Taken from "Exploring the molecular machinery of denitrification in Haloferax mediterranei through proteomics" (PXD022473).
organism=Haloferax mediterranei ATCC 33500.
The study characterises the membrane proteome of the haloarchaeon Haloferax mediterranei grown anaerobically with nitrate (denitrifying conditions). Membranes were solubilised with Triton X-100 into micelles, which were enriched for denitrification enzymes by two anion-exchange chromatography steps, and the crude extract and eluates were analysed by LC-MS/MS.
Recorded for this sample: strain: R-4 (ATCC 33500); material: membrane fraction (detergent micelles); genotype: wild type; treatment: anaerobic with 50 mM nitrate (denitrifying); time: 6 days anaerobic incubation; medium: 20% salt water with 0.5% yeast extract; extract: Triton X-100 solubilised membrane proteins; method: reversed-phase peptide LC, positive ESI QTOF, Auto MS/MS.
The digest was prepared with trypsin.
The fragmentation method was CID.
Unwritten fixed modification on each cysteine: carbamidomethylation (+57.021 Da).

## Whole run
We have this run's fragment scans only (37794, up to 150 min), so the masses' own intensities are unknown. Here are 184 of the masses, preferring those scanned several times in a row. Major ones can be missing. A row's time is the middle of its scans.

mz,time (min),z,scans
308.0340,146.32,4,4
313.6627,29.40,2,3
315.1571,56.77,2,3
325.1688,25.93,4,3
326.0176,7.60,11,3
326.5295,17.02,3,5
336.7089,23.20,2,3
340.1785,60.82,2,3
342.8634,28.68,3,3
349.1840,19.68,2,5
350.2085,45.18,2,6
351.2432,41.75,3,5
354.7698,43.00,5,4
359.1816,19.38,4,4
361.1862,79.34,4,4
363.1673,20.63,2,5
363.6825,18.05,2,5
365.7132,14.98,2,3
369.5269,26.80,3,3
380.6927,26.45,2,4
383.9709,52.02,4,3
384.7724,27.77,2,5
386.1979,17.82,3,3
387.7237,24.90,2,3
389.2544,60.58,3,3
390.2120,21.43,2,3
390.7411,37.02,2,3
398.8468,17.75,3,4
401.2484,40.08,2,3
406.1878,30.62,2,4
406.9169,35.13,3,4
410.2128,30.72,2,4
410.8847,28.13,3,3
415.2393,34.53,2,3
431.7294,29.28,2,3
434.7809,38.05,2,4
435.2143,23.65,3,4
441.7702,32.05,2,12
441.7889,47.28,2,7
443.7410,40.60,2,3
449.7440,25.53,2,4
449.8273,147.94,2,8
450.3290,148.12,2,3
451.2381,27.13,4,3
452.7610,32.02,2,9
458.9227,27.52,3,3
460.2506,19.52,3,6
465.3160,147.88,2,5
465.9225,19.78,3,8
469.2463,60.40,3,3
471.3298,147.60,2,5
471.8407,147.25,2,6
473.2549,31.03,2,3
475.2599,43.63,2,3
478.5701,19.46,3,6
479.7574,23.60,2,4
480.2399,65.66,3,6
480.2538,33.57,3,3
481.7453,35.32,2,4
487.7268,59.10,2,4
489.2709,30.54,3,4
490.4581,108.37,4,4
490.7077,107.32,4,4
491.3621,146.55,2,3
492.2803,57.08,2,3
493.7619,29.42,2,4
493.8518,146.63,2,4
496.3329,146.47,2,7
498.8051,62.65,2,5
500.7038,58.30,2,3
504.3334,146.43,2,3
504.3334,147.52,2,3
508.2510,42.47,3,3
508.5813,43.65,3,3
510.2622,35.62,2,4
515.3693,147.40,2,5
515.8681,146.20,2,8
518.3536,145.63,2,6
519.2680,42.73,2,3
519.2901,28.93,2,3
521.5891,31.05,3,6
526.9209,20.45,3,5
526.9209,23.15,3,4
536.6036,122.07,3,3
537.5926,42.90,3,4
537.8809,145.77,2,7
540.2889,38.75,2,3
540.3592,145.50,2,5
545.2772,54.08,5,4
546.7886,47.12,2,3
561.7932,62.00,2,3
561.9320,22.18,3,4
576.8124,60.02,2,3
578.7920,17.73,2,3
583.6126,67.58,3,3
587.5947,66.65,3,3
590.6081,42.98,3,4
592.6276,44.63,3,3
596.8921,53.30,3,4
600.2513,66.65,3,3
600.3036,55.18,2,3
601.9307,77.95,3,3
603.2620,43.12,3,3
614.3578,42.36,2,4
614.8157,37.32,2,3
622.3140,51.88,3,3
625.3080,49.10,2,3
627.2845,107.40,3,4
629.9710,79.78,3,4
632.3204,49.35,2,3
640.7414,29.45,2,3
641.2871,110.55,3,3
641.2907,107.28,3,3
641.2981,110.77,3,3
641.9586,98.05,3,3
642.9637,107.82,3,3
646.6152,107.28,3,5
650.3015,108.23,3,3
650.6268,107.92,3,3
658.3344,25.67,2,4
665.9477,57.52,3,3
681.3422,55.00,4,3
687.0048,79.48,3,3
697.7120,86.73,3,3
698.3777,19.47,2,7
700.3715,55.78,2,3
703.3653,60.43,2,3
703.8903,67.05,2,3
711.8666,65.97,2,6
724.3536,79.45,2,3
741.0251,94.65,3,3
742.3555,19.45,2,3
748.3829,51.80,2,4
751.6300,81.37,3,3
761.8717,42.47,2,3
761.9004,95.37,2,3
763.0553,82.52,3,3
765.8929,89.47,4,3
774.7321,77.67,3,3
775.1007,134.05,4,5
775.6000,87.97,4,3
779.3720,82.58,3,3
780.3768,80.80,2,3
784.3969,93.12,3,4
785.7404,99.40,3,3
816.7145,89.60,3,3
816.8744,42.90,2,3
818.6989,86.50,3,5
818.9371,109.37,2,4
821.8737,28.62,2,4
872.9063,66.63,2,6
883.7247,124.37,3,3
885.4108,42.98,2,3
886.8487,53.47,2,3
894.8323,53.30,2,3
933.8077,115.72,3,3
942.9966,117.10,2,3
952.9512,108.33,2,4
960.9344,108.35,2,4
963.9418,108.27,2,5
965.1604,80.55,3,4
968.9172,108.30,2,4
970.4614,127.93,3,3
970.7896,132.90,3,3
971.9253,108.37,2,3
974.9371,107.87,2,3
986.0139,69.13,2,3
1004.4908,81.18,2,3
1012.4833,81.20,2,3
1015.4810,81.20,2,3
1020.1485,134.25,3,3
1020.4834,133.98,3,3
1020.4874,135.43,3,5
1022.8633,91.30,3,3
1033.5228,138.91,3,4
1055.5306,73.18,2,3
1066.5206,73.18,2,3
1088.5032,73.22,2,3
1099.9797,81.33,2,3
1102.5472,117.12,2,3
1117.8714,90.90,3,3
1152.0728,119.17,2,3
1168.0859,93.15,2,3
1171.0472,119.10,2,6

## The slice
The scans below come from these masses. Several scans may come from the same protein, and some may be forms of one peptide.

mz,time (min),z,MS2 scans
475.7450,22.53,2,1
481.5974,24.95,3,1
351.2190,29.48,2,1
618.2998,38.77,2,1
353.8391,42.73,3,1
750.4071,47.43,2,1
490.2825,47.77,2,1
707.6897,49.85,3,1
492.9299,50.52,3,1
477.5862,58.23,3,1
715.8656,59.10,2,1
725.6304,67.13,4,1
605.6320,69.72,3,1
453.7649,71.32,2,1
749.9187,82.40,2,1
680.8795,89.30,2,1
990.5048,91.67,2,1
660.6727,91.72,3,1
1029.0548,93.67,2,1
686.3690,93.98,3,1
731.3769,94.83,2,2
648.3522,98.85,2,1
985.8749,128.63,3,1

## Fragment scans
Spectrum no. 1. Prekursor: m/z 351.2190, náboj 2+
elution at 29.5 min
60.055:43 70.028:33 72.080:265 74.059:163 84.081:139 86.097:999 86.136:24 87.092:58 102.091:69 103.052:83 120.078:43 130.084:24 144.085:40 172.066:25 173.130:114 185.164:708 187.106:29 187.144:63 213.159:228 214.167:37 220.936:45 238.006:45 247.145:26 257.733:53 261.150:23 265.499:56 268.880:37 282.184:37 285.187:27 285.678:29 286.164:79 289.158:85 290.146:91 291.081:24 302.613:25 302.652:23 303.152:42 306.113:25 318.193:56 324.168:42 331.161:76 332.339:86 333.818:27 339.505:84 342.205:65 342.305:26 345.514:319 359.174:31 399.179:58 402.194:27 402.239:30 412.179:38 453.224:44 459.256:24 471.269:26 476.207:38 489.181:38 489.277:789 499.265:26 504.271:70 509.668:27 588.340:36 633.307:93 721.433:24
Hits:
#1 LVSLGGR	0.95
Source protein: PurK operon protein / membrane-bound mannosyltransferase (HFX_0973, I3R381)
Annotated peaks: 72.080 (immonium V), 86.097 (immonium L/I), 185.164 (a2), 187.106 (internal VS), 213.159 (b2), 282.184 (b3-H2O), 286.164 (y6-NH3²⁺), 289.158 (y3), 342.205 (parent-H2O²⁺), 402.239 (y4), 471.269 (y5-H2O), 489.277 (y5), 588.340 (y6)

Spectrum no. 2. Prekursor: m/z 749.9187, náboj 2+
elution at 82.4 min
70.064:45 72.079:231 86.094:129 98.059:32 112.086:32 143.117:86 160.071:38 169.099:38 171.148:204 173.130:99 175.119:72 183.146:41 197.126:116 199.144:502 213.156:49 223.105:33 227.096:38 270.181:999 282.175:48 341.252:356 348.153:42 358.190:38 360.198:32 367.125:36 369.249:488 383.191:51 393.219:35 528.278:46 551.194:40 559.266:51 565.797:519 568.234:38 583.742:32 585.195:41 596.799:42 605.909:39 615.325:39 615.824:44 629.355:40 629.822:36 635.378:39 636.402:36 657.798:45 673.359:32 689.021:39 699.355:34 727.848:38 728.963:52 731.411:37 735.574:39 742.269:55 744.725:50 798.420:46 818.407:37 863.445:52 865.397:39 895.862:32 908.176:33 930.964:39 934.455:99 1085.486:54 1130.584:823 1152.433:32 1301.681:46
Hits:
#1 VVAVPVADPLTFDR	0.90
Source protein: Serine protease (htrA2, I3R6V3)
Annotated peaks: 70.064 (immonium P), 72.079 (immonium V), 86.094 (immonium L/I), 112.086 (immonium R-NH3), 171.148 (a2), 175.119 (y1), 199.144 (b2), 270.181 (b3), 341.252 (a4), 369.249 (b4), 383.191 (internal PVAD), 565.797 (y10²⁺), 615.325 (y11²⁺), 615.824 (y11²⁺ iso1), 636.402 (b7), 934.455 (y8), 1130.584 (y10)

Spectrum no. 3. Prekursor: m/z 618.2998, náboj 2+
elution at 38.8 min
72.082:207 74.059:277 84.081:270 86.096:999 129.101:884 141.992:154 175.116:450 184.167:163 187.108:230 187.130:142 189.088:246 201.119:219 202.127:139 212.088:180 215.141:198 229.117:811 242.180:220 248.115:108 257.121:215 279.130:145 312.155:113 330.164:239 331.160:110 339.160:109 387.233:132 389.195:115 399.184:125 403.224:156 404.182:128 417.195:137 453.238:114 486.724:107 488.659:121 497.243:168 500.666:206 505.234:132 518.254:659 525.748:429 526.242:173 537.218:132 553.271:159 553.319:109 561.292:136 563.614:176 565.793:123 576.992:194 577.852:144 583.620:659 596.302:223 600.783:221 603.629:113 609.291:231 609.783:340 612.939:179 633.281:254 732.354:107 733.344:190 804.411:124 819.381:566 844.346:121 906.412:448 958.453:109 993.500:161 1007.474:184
Hits:
#1 LDTSSVDDIDR	0.90
Source protein: Permease (HFX_2117, I3R6E8)
Annotated peaks: 72.082 (immonium V), 74.059 (immonium T), 86.096 (immonium L/I), 175.116 (y1), 229.117 (b2), 312.155 (b3-H2O), 330.164 (b3), 399.184 (b4-H2O), 403.224 (y3), 417.195 (b4), 518.254 (y4), 609.291 (parent-H2O²⁺), 609.783 (parent-NH3²⁺), 633.281 (y5), 732.354 (y6), 819.381 (y7), 906.412 (y8)

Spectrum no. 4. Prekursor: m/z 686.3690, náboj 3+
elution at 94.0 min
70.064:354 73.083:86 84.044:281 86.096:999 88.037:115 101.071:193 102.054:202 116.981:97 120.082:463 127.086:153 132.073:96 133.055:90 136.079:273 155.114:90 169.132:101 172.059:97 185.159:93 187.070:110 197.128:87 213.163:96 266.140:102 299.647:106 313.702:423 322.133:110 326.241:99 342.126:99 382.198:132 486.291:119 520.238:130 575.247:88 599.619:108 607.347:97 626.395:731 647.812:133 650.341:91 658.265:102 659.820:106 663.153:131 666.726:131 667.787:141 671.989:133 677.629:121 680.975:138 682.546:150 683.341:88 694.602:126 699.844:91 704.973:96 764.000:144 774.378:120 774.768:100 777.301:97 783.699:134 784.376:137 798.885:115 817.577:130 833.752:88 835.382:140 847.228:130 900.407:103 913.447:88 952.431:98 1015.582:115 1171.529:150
Hits:
#1 VILAEEEEEELFPGVVVR	0.90
Source protein: Uncharacterized protein (HFX_1402, I3R4F2)
Annotated peaks: 70.064 (immonium P), 84.044 (immonium E-H2O), 86.096 (immonium L/I), 102.054 (immonium E), 120.082 (immonium F), 313.702 (y6²⁺), 326.241 (b3), 626.395 (y6), 913.447 (b8), 1015.582 (y9), 1171.529 (b10)

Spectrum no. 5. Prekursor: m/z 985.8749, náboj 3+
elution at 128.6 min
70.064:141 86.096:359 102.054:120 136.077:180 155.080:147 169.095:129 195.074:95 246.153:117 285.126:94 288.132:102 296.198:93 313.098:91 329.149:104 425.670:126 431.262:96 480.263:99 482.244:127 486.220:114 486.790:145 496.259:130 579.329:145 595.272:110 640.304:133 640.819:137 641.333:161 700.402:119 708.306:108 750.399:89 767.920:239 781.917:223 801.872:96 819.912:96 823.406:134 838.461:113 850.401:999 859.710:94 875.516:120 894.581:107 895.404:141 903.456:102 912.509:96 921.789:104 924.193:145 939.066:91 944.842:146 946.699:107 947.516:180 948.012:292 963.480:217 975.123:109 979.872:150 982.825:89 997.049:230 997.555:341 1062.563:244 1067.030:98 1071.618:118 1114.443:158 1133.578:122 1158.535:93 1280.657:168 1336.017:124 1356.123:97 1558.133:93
Hits:
#1 PIIHGPFLPVVNDYIFAVLPASDFSAR	0.90
Source protein: PurK operon protein / membrane-bound mannosyltransferase (HFX_0973, I3R381)
Annotated peaks: 70.064 (immonium P), 86.096 (immonium L/I), 136.077 (immonium Y), 155.080 (internal GP), 169.095 (internal PA), 246.153 (y2), 296.198 (internal PVV), 431.262 (internal IFAV), 480.263 (y4), 482.244 (y9²⁺), 486.790 (b9²⁺), 595.272 (y5), 700.402 (b13²⁺), 781.917 (b14²⁺), 838.461 (b15²⁺), 850.401 (y8), 875.516 (b8), 947.516 (b17²⁺), 948.012 (b17²⁺ iso1), 963.480 (y9), 979.872 (parent-H2O³⁺), 997.049 (b18²⁺), 997.555 (b18²⁺ iso1), 1062.563 (y10), 1071.618 (b10), 1133.578 (y11), 1280.657 (y12)

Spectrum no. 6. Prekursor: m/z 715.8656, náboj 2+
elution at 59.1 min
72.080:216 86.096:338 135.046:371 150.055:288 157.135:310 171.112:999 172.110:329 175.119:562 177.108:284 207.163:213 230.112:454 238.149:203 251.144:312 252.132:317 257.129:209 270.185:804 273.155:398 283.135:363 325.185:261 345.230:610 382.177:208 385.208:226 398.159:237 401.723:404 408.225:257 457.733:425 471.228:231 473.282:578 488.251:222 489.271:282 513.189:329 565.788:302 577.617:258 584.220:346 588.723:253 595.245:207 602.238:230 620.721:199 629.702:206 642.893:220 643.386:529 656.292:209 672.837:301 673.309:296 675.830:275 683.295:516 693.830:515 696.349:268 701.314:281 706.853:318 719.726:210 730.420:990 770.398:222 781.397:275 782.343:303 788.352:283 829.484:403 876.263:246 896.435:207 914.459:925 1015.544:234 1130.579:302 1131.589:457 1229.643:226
Hits:
#1 GGSVDDAVSGLQGLR	0.99
Source protein: Permease (HFX_2117, I3R6E8)
Annotated peaks: 72.080 (immonium V), 86.096 (immonium L/I), 175.119 (y1), 283.135 (b4-H2O), 345.230 (y3), 398.159 (b5-H2O), 473.282 (y4), 513.189 (b6-H2O), 565.788 (y11²⁺), 584.220 (b7-H2O), 602.238 (b7), 643.386 (y6), 673.309 (a8), 683.295 (b8-H2O), 701.314 (b8), 706.853 (parent-H2O²⁺), 730.420 (y7), 788.352 (b9), 829.484 (y8), 1015.544 (y10), 1130.579 (y11), 1229.643 (y12)

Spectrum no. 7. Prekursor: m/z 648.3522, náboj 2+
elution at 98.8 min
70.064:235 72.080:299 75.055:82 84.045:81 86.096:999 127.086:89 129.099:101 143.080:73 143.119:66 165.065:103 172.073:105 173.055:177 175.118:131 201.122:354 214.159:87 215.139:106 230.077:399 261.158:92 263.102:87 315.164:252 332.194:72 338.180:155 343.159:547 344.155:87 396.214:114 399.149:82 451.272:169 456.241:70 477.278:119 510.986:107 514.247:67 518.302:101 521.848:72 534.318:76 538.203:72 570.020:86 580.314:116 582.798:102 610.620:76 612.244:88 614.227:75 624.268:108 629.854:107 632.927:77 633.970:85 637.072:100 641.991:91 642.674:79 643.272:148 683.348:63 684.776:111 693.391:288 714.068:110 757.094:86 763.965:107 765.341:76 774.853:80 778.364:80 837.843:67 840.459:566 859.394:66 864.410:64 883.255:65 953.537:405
Hits:
#1 DGGIIFLELYR	0.99
Source protein: Glycosyl transferase (gtl, I3R4X6)
Annotated peaks: 84.045 (immonium E-H2O), 86.096 (immonium L/I), 173.055 (b2), 175.118 (y1), 230.077 (b3), 261.158 (internal IF), 315.164 (a4), 338.180 (y2), 343.159 (b4), 451.272 (y3), 456.241 (b5), 477.278 (y7²⁺), 580.314 (y4), 693.391 (y5), 840.459 (y6), 953.537 (y7)

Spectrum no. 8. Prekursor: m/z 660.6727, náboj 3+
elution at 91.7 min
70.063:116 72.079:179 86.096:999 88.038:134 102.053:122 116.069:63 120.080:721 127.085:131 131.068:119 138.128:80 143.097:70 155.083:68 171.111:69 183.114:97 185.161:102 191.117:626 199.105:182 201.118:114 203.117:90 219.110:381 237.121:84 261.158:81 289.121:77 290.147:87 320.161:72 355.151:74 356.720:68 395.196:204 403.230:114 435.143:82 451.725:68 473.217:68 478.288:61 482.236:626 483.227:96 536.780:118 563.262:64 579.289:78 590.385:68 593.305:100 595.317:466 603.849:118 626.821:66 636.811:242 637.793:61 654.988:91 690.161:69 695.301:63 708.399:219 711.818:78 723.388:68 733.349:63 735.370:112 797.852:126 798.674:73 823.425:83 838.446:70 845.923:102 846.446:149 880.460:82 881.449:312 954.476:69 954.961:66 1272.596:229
Hits:
#1 AFALIHGQDFGDILSGYR	0.99
Source protein: Glycosyl transferase (gtl, I3R4X6)
Annotated peaks: 86.096 (immonium L/I), 88.038 (immonium D), 120.080 (immonium F), 191.117 (a2), 219.110 (b2), 290.147 (b3), 395.196 (y3), 403.230 (b4), 482.236 (y4), 563.262 (y10-NH3²⁺), 579.289 (b11²⁺), 595.317 (y5), 636.811 (b12²⁺), 654.988 (parent-NH3³⁺), 708.399 (y6), 823.425 (y7), 838.446 (b8), 845.923 (y15²⁺), 880.460 (y8), 881.449 (y16²⁺), 954.961 (y17²⁺), 1272.596 (b12)

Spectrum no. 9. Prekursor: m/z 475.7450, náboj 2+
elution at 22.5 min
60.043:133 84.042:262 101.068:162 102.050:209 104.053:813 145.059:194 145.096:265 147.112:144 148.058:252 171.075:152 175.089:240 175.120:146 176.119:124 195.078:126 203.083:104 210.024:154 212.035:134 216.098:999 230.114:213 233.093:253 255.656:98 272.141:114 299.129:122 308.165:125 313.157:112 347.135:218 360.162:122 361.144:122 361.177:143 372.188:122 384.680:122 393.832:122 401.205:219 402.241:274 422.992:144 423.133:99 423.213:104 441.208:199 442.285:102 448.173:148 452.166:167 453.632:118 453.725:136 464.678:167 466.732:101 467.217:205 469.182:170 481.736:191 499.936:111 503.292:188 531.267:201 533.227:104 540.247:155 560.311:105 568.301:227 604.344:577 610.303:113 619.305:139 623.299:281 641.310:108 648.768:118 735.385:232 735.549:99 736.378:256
Hits:
#1 SGAMTTLNR	0.99
Source protein: Glycosyl transferase (gtl, I3R4X6)
Annotated peaks: 60.043 (a1), 104.053 (immonium M), 145.059 (b2), 175.120 (y1), 216.098 (b3), 347.135 (b4), 402.241 (y3), 423.213 (y8-H2O²⁺), 466.732 (parent-H2O²⁺), 503.292 (y4), 604.344 (y5), 735.385 (y6)

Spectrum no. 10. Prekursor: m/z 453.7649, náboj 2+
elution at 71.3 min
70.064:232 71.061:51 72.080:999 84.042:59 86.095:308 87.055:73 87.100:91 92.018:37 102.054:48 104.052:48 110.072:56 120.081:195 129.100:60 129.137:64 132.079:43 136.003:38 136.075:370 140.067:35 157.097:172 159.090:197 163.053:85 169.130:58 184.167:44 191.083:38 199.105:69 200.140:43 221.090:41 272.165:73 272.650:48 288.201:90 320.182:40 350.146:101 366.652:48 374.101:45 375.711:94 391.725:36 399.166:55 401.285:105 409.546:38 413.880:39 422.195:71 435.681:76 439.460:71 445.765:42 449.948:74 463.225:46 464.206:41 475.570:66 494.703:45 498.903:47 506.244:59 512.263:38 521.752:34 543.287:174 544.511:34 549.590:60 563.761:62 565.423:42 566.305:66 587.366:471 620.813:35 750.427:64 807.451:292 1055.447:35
Hits:
#1 VGYWILR	0.99
Source protein: PurK operon protein / membrane-bound mannosyltransferase (HFX_0973, I3R381)
Annotated peaks: 72.080 (immonium V), 86.095 (immonium L/I), 129.100 (a2), 136.075 (immonium Y), 157.097 (b2), 159.090 (immonium W), 221.090 (internal GY), 288.201 (y2), 350.146 (internal YW), 401.285 (y3), 506.244 (b4), 587.366 (y4), 750.427 (y5), 807.451 (y6)

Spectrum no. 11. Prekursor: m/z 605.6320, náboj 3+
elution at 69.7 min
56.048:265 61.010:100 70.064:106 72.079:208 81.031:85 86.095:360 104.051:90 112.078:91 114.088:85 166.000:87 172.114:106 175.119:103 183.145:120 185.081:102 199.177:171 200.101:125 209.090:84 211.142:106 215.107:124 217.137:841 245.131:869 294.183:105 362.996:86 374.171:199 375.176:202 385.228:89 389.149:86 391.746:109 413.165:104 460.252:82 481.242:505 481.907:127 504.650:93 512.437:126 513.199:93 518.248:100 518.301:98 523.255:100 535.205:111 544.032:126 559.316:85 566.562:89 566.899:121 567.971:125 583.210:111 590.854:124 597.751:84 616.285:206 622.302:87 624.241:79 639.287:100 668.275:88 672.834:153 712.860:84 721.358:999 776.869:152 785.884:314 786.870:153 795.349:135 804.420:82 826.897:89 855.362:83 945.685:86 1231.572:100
Hits:
#1 MLEPLGEGYEHVIGDR	0.99
Source protein: Glycosyl transferase (gtl, I3R4X6)
Annotated peaks: 70.064 (immonium P), 72.079 (immonium V), 86.095 (immonium L/I), 104.051 (immonium M), 175.119 (y1), 211.142 (internal PL), 217.137 (a2), 245.131 (b2), 374.171 (b3), 460.252 (y4), 481.242 (y13³⁺), 523.255 (y9²⁺), 559.316 (y5), 616.285 (y11²⁺), 672.834 (y12²⁺), 721.358 (y13²⁺), 776.869 (y14-H2O²⁺), 785.884 (y14²⁺), 1231.572 (y11)

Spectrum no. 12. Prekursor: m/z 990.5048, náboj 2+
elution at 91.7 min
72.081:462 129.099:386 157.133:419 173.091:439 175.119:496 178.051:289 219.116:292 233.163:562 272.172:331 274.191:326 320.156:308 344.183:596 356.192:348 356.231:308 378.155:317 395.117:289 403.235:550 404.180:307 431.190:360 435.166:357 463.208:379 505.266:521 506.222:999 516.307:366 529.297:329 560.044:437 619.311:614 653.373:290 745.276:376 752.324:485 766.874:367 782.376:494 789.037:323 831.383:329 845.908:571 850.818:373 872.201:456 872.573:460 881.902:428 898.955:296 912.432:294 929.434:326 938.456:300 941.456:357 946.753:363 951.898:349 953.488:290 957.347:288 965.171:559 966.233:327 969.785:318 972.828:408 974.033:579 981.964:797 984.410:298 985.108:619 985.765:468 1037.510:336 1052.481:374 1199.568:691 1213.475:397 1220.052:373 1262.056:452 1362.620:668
Hits:
#1 AFALIHGQDFGDILSGYR	0.90
Source protein: Glycosyl transferase (gtl, I3R4X6)
Annotated peaks: 175.119 (y1), 219.116 (b2), 403.235 (b4), 505.266 (y9-H2O²⁺), 653.373 (b6), 953.488 (b9)

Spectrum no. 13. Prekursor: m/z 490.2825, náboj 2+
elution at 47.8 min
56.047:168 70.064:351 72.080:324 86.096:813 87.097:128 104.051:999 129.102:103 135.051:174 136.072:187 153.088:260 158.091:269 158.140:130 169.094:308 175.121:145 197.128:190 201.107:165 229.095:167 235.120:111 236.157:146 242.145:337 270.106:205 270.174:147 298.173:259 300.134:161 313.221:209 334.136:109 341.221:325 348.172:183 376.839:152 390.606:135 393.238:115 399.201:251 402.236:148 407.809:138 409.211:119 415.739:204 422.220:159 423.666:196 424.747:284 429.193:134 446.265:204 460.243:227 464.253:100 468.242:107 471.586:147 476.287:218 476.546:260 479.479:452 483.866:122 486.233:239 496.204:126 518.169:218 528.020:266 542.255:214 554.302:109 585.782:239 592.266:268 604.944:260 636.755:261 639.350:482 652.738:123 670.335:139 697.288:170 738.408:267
Hits:
#1 AGIVYSITR	0.98
Source protein: Serine protease (htrA2, I3R6V3)
Annotated peaks: 72.080 (immonium V), 86.096 (immonium L/I), 87.097 (immonium L/I iso1), 158.091 (y1-NH3), 175.121 (y1), 341.221 (b4), 476.287 (y4), 639.350 (y5)

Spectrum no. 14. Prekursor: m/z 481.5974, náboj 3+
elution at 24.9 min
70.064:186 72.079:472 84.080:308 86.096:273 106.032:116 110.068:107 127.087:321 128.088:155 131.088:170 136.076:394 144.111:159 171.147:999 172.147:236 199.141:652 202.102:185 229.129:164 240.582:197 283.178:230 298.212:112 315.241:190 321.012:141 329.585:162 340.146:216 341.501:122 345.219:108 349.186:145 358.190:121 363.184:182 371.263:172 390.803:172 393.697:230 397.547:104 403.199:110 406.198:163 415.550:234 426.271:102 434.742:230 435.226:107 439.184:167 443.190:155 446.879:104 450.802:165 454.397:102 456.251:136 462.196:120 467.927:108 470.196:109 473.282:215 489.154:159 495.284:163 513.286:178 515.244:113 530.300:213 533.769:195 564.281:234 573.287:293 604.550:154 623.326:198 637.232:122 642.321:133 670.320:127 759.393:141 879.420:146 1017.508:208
Hits:
#1 VVVQSGDGK(+43.01)GQAVR	0.40
#2 none of these	0.60
Source protein: Glycosyl transferase (gtl, I3R4X6), if the peptide is right
Annotated peaks: 72.079 (immonium V), 171.147 (a2), 199.141 (b2), 298.212 (b3), 345.219 (y3), 415.550 (y12³⁺), 426.271 (b4), 456.251 (y4-NH3), 473.282 (y4), 495.284 (b5-H2O), 530.300 (y5), 564.281 (y11-H2O²⁺), 573.287 (y11²⁺), 1017.508 (y10)

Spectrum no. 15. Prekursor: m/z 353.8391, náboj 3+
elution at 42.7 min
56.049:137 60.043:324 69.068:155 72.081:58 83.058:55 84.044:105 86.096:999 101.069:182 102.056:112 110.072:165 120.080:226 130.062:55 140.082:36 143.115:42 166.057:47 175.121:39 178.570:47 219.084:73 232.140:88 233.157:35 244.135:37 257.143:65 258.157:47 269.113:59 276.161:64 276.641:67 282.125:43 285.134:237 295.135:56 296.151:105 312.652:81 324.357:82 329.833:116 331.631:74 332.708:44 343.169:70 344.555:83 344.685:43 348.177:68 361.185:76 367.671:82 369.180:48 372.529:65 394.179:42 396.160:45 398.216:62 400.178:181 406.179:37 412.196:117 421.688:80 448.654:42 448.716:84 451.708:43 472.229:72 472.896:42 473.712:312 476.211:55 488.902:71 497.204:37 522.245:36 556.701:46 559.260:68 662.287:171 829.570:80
Hits:
#1 IFHWDEGR	0.99
Source protein: PurK operon protein / membrane-bound mannosyltransferase (HFX_0973, I3R381)
Annotated peaks: 84.044 (immonium E-H2O), 86.096 (immonium L/I), 102.056 (immonium E), 110.072 (immonium H), 120.080 (immonium F), 175.121 (y1), 232.140 (y2), 343.169 (y3-H2O), 361.185 (y3), 398.216 (b3), 400.178 (y6²⁺), 473.712 (y7²⁺), 476.211 (y4), 662.287 (y5)

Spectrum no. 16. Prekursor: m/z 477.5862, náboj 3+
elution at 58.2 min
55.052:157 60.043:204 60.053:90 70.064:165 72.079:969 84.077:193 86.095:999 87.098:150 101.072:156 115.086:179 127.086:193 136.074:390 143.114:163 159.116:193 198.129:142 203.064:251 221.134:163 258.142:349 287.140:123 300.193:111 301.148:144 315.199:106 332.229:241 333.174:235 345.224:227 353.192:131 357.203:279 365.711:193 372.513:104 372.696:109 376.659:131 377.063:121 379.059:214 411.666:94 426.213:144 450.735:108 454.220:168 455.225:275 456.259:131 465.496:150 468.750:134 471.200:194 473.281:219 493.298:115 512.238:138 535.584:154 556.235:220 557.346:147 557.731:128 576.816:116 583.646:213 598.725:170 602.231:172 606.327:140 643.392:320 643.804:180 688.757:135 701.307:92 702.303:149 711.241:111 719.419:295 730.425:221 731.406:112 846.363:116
The same neutral mass as scan 6, at another charge. The peaks in common include that scan's b7, b8, y3, y4, y6 and y7.
Hits:
#1 GGSVDDAVSGLQGLR	0.90
Source protein: Permease (HFX_2117, I3R6E8)
Annotated peaks: 72.079 (immonium V), 86.095 (immonium L/I), 87.098 (immonium L/I iso1), 101.072 (immonium Q), 258.142 (internal AVS), 301.148 (b4), 345.224 (y3), 357.203 (y7-NH3²⁺), 365.711 (y7²⁺), 456.259 (y4-NH3), 473.281 (y4), 602.231 (b7), 606.327 (y12-H2O²⁺), 643.392 (y6), 701.307 (b8), 730.425 (y7)

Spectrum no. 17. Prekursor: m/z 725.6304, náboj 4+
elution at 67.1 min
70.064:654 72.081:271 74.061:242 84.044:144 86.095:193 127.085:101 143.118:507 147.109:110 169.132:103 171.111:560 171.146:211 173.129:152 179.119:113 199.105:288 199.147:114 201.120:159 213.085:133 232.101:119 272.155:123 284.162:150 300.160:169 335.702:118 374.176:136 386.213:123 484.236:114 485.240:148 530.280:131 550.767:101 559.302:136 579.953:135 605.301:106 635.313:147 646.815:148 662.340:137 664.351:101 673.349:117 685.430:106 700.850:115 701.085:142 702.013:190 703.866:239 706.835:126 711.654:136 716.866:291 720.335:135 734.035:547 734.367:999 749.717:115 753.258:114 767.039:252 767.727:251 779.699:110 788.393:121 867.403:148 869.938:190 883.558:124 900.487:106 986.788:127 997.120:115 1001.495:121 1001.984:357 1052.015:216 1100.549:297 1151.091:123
Hits:
#1 GIETTVVPTTYYPRPDGSDTNLHPIR	0.90
Source protein: Glycosyl transferase (gtl, I3R4X6)
Annotated peaks: 70.064 (immonium P), 72.081 (immonium V), 74.061 (immonium T), 84.044 (immonium E-H2O), 86.095 (immonium L/I), 143.118 (a2), 171.111 (b2), 284.162 (y7³⁺), 300.160 (b3), 484.236 (b5-H2O), 579.953 (y15³⁺), 734.035 (y19³⁺), 734.367 (y19³⁺ iso1), 767.039 (y20³⁺), 1001.495 (y17²⁺), 1052.015 (y18²⁺), 1100.549 (y19²⁺)

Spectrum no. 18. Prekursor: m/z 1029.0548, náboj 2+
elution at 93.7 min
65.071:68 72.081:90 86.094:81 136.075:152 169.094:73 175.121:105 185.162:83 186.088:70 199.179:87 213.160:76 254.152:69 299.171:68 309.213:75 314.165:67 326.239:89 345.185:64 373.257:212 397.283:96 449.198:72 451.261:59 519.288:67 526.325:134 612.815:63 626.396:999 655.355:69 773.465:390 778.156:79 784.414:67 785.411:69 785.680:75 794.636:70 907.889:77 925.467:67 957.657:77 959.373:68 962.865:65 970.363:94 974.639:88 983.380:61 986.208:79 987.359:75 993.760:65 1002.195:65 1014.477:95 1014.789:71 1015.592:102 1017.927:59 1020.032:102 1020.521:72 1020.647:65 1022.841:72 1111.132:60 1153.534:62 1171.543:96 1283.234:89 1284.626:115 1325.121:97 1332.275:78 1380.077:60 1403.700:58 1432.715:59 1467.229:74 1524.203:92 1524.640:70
The same neutral mass as scan 4, at another charge and at about the same time. The peaks in common include that scan's b3, b10, y6 and y9.
Hits:
#1 VILAEEEEEELFPGVVVR	0.99
Source protein: Uncharacterized protein (HFX_1402, I3R4F2)
Annotated peaks: 72.081 (immonium V), 86.094 (immonium L/I), 175.121 (y1), 185.162 (a2), 213.160 (b2), 254.152 (internal PGV), 326.239 (b3), 373.257 (y3), 397.283 (b4), 526.325 (b5), 626.396 (y6), 655.355 (b6), 773.465 (y7), 784.414 (b7), 785.411 (b7 iso1), 1015.592 (y9), 1020.032 (parent-H2O²⁺), 1020.521 (parent-NH3²⁺), 1153.534 (b10-H2O), 1171.543 (b10), 1284.626 (b11)

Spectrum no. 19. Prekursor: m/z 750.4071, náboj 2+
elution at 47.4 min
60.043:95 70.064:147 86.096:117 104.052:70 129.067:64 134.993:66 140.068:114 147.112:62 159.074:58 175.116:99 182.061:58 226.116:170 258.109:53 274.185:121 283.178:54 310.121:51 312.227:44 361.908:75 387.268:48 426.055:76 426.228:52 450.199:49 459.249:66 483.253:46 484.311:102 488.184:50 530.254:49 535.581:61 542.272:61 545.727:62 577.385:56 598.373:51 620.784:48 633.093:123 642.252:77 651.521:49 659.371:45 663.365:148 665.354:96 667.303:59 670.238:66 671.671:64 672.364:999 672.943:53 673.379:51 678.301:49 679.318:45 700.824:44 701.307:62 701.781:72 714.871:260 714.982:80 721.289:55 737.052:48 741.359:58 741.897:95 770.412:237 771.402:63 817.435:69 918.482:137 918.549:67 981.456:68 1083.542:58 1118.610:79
Hits:
#1 GVPQTVTGTLSTGPGK	0.95
Source protein: Uncharacterized protein (HFX_1402, I3R4F2)
Annotated peaks: 60.043 (immonium S), 70.064 (immonium P), 86.096 (immonium L/I), 147.112 (y1), 283.178 (y3-H2O), 459.249 (y5), 483.253 (b5), 659.371 (y7), 663.365 (y14-H2O²⁺), 665.354 (b7-H2O), 672.364 (y14²⁺), 741.897 (parent-NH3²⁺), 817.435 (y9), 918.482 (y10), 1118.610 (y12)

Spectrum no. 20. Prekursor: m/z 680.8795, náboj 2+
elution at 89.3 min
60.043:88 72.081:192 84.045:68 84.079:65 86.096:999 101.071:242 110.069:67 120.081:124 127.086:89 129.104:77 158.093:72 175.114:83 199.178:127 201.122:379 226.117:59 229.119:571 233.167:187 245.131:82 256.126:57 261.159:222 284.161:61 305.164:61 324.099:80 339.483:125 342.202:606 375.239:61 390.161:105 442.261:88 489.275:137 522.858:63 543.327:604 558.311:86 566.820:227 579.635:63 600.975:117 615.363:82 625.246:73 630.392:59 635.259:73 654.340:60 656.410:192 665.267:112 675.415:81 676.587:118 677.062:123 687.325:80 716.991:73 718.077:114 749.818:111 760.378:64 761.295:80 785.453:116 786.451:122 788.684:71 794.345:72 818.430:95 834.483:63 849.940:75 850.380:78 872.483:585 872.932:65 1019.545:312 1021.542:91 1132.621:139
Hits:
#1 DILFSELPASIR	0.99
Source protein: PurK operon protein / membrane-bound mannosyltransferase (HFX_0973, I3R381)
Annotated peaks: 84.045 (immonium E-H2O), 86.096 (immonium L/I), 120.081 (immonium F), 158.093 (y1-NH3), 201.122 (a2), 229.119 (b2), 233.167 (internal LF-CO), 261.159 (internal LF), 342.202 (b3), 375.239 (y3), 489.275 (b4), 543.327 (y5), 558.311 (y10-NH3²⁺), 566.820 (y10²⁺), 656.410 (y6), 687.325 (b6-H2O), 785.453 (y7), 818.430 (b7), 872.483 (y8), 1019.545 (y9), 1132.621 (y10)

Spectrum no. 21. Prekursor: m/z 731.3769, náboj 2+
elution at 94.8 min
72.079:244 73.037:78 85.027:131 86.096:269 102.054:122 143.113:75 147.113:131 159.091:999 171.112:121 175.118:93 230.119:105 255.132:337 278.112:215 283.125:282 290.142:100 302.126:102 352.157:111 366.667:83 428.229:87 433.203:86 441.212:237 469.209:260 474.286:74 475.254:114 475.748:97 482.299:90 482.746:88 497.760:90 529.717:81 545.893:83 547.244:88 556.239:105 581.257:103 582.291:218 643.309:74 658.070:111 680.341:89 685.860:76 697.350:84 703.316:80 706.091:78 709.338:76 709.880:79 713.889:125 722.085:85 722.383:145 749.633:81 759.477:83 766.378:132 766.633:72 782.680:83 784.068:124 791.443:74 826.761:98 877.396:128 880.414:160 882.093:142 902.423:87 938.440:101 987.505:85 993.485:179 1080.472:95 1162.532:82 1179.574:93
Hits: not identified

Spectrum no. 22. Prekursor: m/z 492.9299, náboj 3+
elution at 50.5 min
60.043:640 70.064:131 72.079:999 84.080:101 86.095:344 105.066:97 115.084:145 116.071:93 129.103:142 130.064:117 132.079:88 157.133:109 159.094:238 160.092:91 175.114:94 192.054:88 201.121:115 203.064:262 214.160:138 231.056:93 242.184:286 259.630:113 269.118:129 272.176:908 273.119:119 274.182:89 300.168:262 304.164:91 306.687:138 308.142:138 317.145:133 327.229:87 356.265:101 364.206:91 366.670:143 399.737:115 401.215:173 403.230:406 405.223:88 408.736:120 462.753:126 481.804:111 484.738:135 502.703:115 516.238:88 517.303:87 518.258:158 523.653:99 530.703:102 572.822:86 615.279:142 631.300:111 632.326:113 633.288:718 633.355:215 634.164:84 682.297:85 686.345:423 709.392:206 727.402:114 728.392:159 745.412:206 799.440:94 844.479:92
Compared with scan 3, the neutral mass is about 241.18 Da heavier. Shared peaks include scan 3's y3, y4 and y5.
Hits:
#1 LKLDTSSVDDIDR	0.90
Source protein: Permease (HFX_2117, I3R6E8)
Annotated peaks: 72.079 (immonium V), 84.080 (immonium K-NH3), 86.095 (immonium L/I), 242.184 (b2), 259.630 (y4²⁺), 273.119 (y2-NH3), 308.142 (y5-H2O²⁺), 317.145 (y5²⁺), 364.206 (b7-H2O²⁺), 403.230 (y3), 518.258 (y4), 615.279 (y5-H2O), 633.288 (y5), 727.402 (b7-H2O), 728.392 (b7-NH3), 745.412 (b7), 844.479 (b8)

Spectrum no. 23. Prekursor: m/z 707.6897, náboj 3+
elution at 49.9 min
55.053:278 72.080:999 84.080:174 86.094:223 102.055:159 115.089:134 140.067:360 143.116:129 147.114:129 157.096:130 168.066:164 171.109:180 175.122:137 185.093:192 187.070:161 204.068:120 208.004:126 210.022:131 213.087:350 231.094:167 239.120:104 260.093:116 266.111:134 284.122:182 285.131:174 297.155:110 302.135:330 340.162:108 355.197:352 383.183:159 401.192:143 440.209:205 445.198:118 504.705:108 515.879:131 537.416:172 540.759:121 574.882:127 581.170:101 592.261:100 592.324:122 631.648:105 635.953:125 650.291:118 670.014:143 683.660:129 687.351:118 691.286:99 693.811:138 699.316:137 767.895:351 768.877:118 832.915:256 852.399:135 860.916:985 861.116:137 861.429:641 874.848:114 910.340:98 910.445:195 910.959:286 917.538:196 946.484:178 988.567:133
Hits:
#1 ETAVGESTDDQATALSELRK	0.90
Source protein: Permease (HFX_2117, I3R6E8)
Annotated peaks: 72.080 (immonium V), 84.080 (immonium K-NH3), 86.094 (immonium L/I), 102.055 (a1), 147.114 (y1), 213.087 (b2-H2O), 231.094 (b2), 284.122 (b3-H2O), 302.135 (b3), 440.209 (b5-H2O), 767.895 (y14²⁺), 852.399 (y16-NH3²⁺), 860.916 (y16²⁺), 910.445 (y17²⁺), 917.538 (y8), 988.567 (y9)

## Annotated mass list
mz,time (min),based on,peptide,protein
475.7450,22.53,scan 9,SGAMTTLNR,gtl
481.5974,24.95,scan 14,VVVQSGDGK(+43.01)GQAVR (only a guess),"gtl, if the peptide is right"
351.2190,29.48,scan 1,LVSLGGR,PurK operon protein / membrane-bound mannosyltransferase (I3R381)
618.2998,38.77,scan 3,LDTSSVDDIDR,Permease (I3R6E8)
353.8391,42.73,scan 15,IFHWDEGR,PurK operon protein / membrane-bound mannosyltransferase (I3R381)
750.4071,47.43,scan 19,GVPQTVTGTLSTGPGK,Uncharacterized protein (I3R4F2)
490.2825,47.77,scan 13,AGIVYSITR,htrA2
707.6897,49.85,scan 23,ETAVGESTDDQATALSELRK,Permease (I3R6E8)
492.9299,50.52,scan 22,LKLDTSSVDDIDR,Permease (I3R6E8)
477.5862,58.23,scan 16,GGSVDDAVSGLQGLR,Permease (I3R6E8)
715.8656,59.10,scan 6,GGSVDDAVSGLQGLR,Permease (I3R6E8)
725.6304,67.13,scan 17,GIETTVVPTTYYPRPDGSDTNLHPIR,gtl
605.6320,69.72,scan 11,MLEPLGEGYEHVIGDR,gtl
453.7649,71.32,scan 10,VGYWILR,PurK operon protein / membrane-bound mannosyltransferase (I3R381)
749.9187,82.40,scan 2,VVAVPVADPLTFDR,htrA2
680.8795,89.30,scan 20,DILFSELPASIR,PurK operon protein / membrane-bound mannosyltransferase (I3R381)
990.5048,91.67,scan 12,AFALIHGQDFGDILSGYR,gtl
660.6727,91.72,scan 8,AFALIHGQDFGDILSGYR,gtl
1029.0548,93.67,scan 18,VILAEEEEEELFPGVVVR,Uncharacterized protein (I3R4F2)
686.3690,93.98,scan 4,VILAEEEEEELFPGVVVR,Uncharacterized protein (I3R4F2)
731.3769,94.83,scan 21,unlabelled,-
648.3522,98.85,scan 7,DGGIIFLELYR,gtl
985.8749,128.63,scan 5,PIIHGPFLPVVNDYIFAVLPASDFSAR,PurK operon protein / membrane-bound mannosyltransferase (I3R381)

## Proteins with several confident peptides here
- Scans 1, 5, 10, 15 and 20: 5 peptides of PurK operon protein / membrane-bound mannosyltransferase (HFX_0973, I3R381). These scans cover residues 33-54, 65-91 and 214-225 of its 584 residues.
- Scans 2 and 13: 2 peptides of Serine protease (htrA2, I3R6V3). These scans cover residues 69-82 and 294-302 of its 342 residues.
- Scans 3, 6, 16, 22 and 23: 4 peptides of Permease (HFX_2117, I3R6E8). These scans cover residues 212-224, 237-251 and 256-275 of its 297 residues.
- Scans 4, 18 and 19: 2 peptides of Uncharacterized protein (HFX_1402, I3R4F2). These scans cover residues 35-50 and 87-104 of its 142 residues.
- Scans 7, 8, 9, 11, 12 and 17: 5 peptides of Glycosyl transferase (gtl, I3R4X6). These scans cover residues 98-113, 119-127, 136-153 and 184-220 of its 308 residues. Scan 14 may belong here too.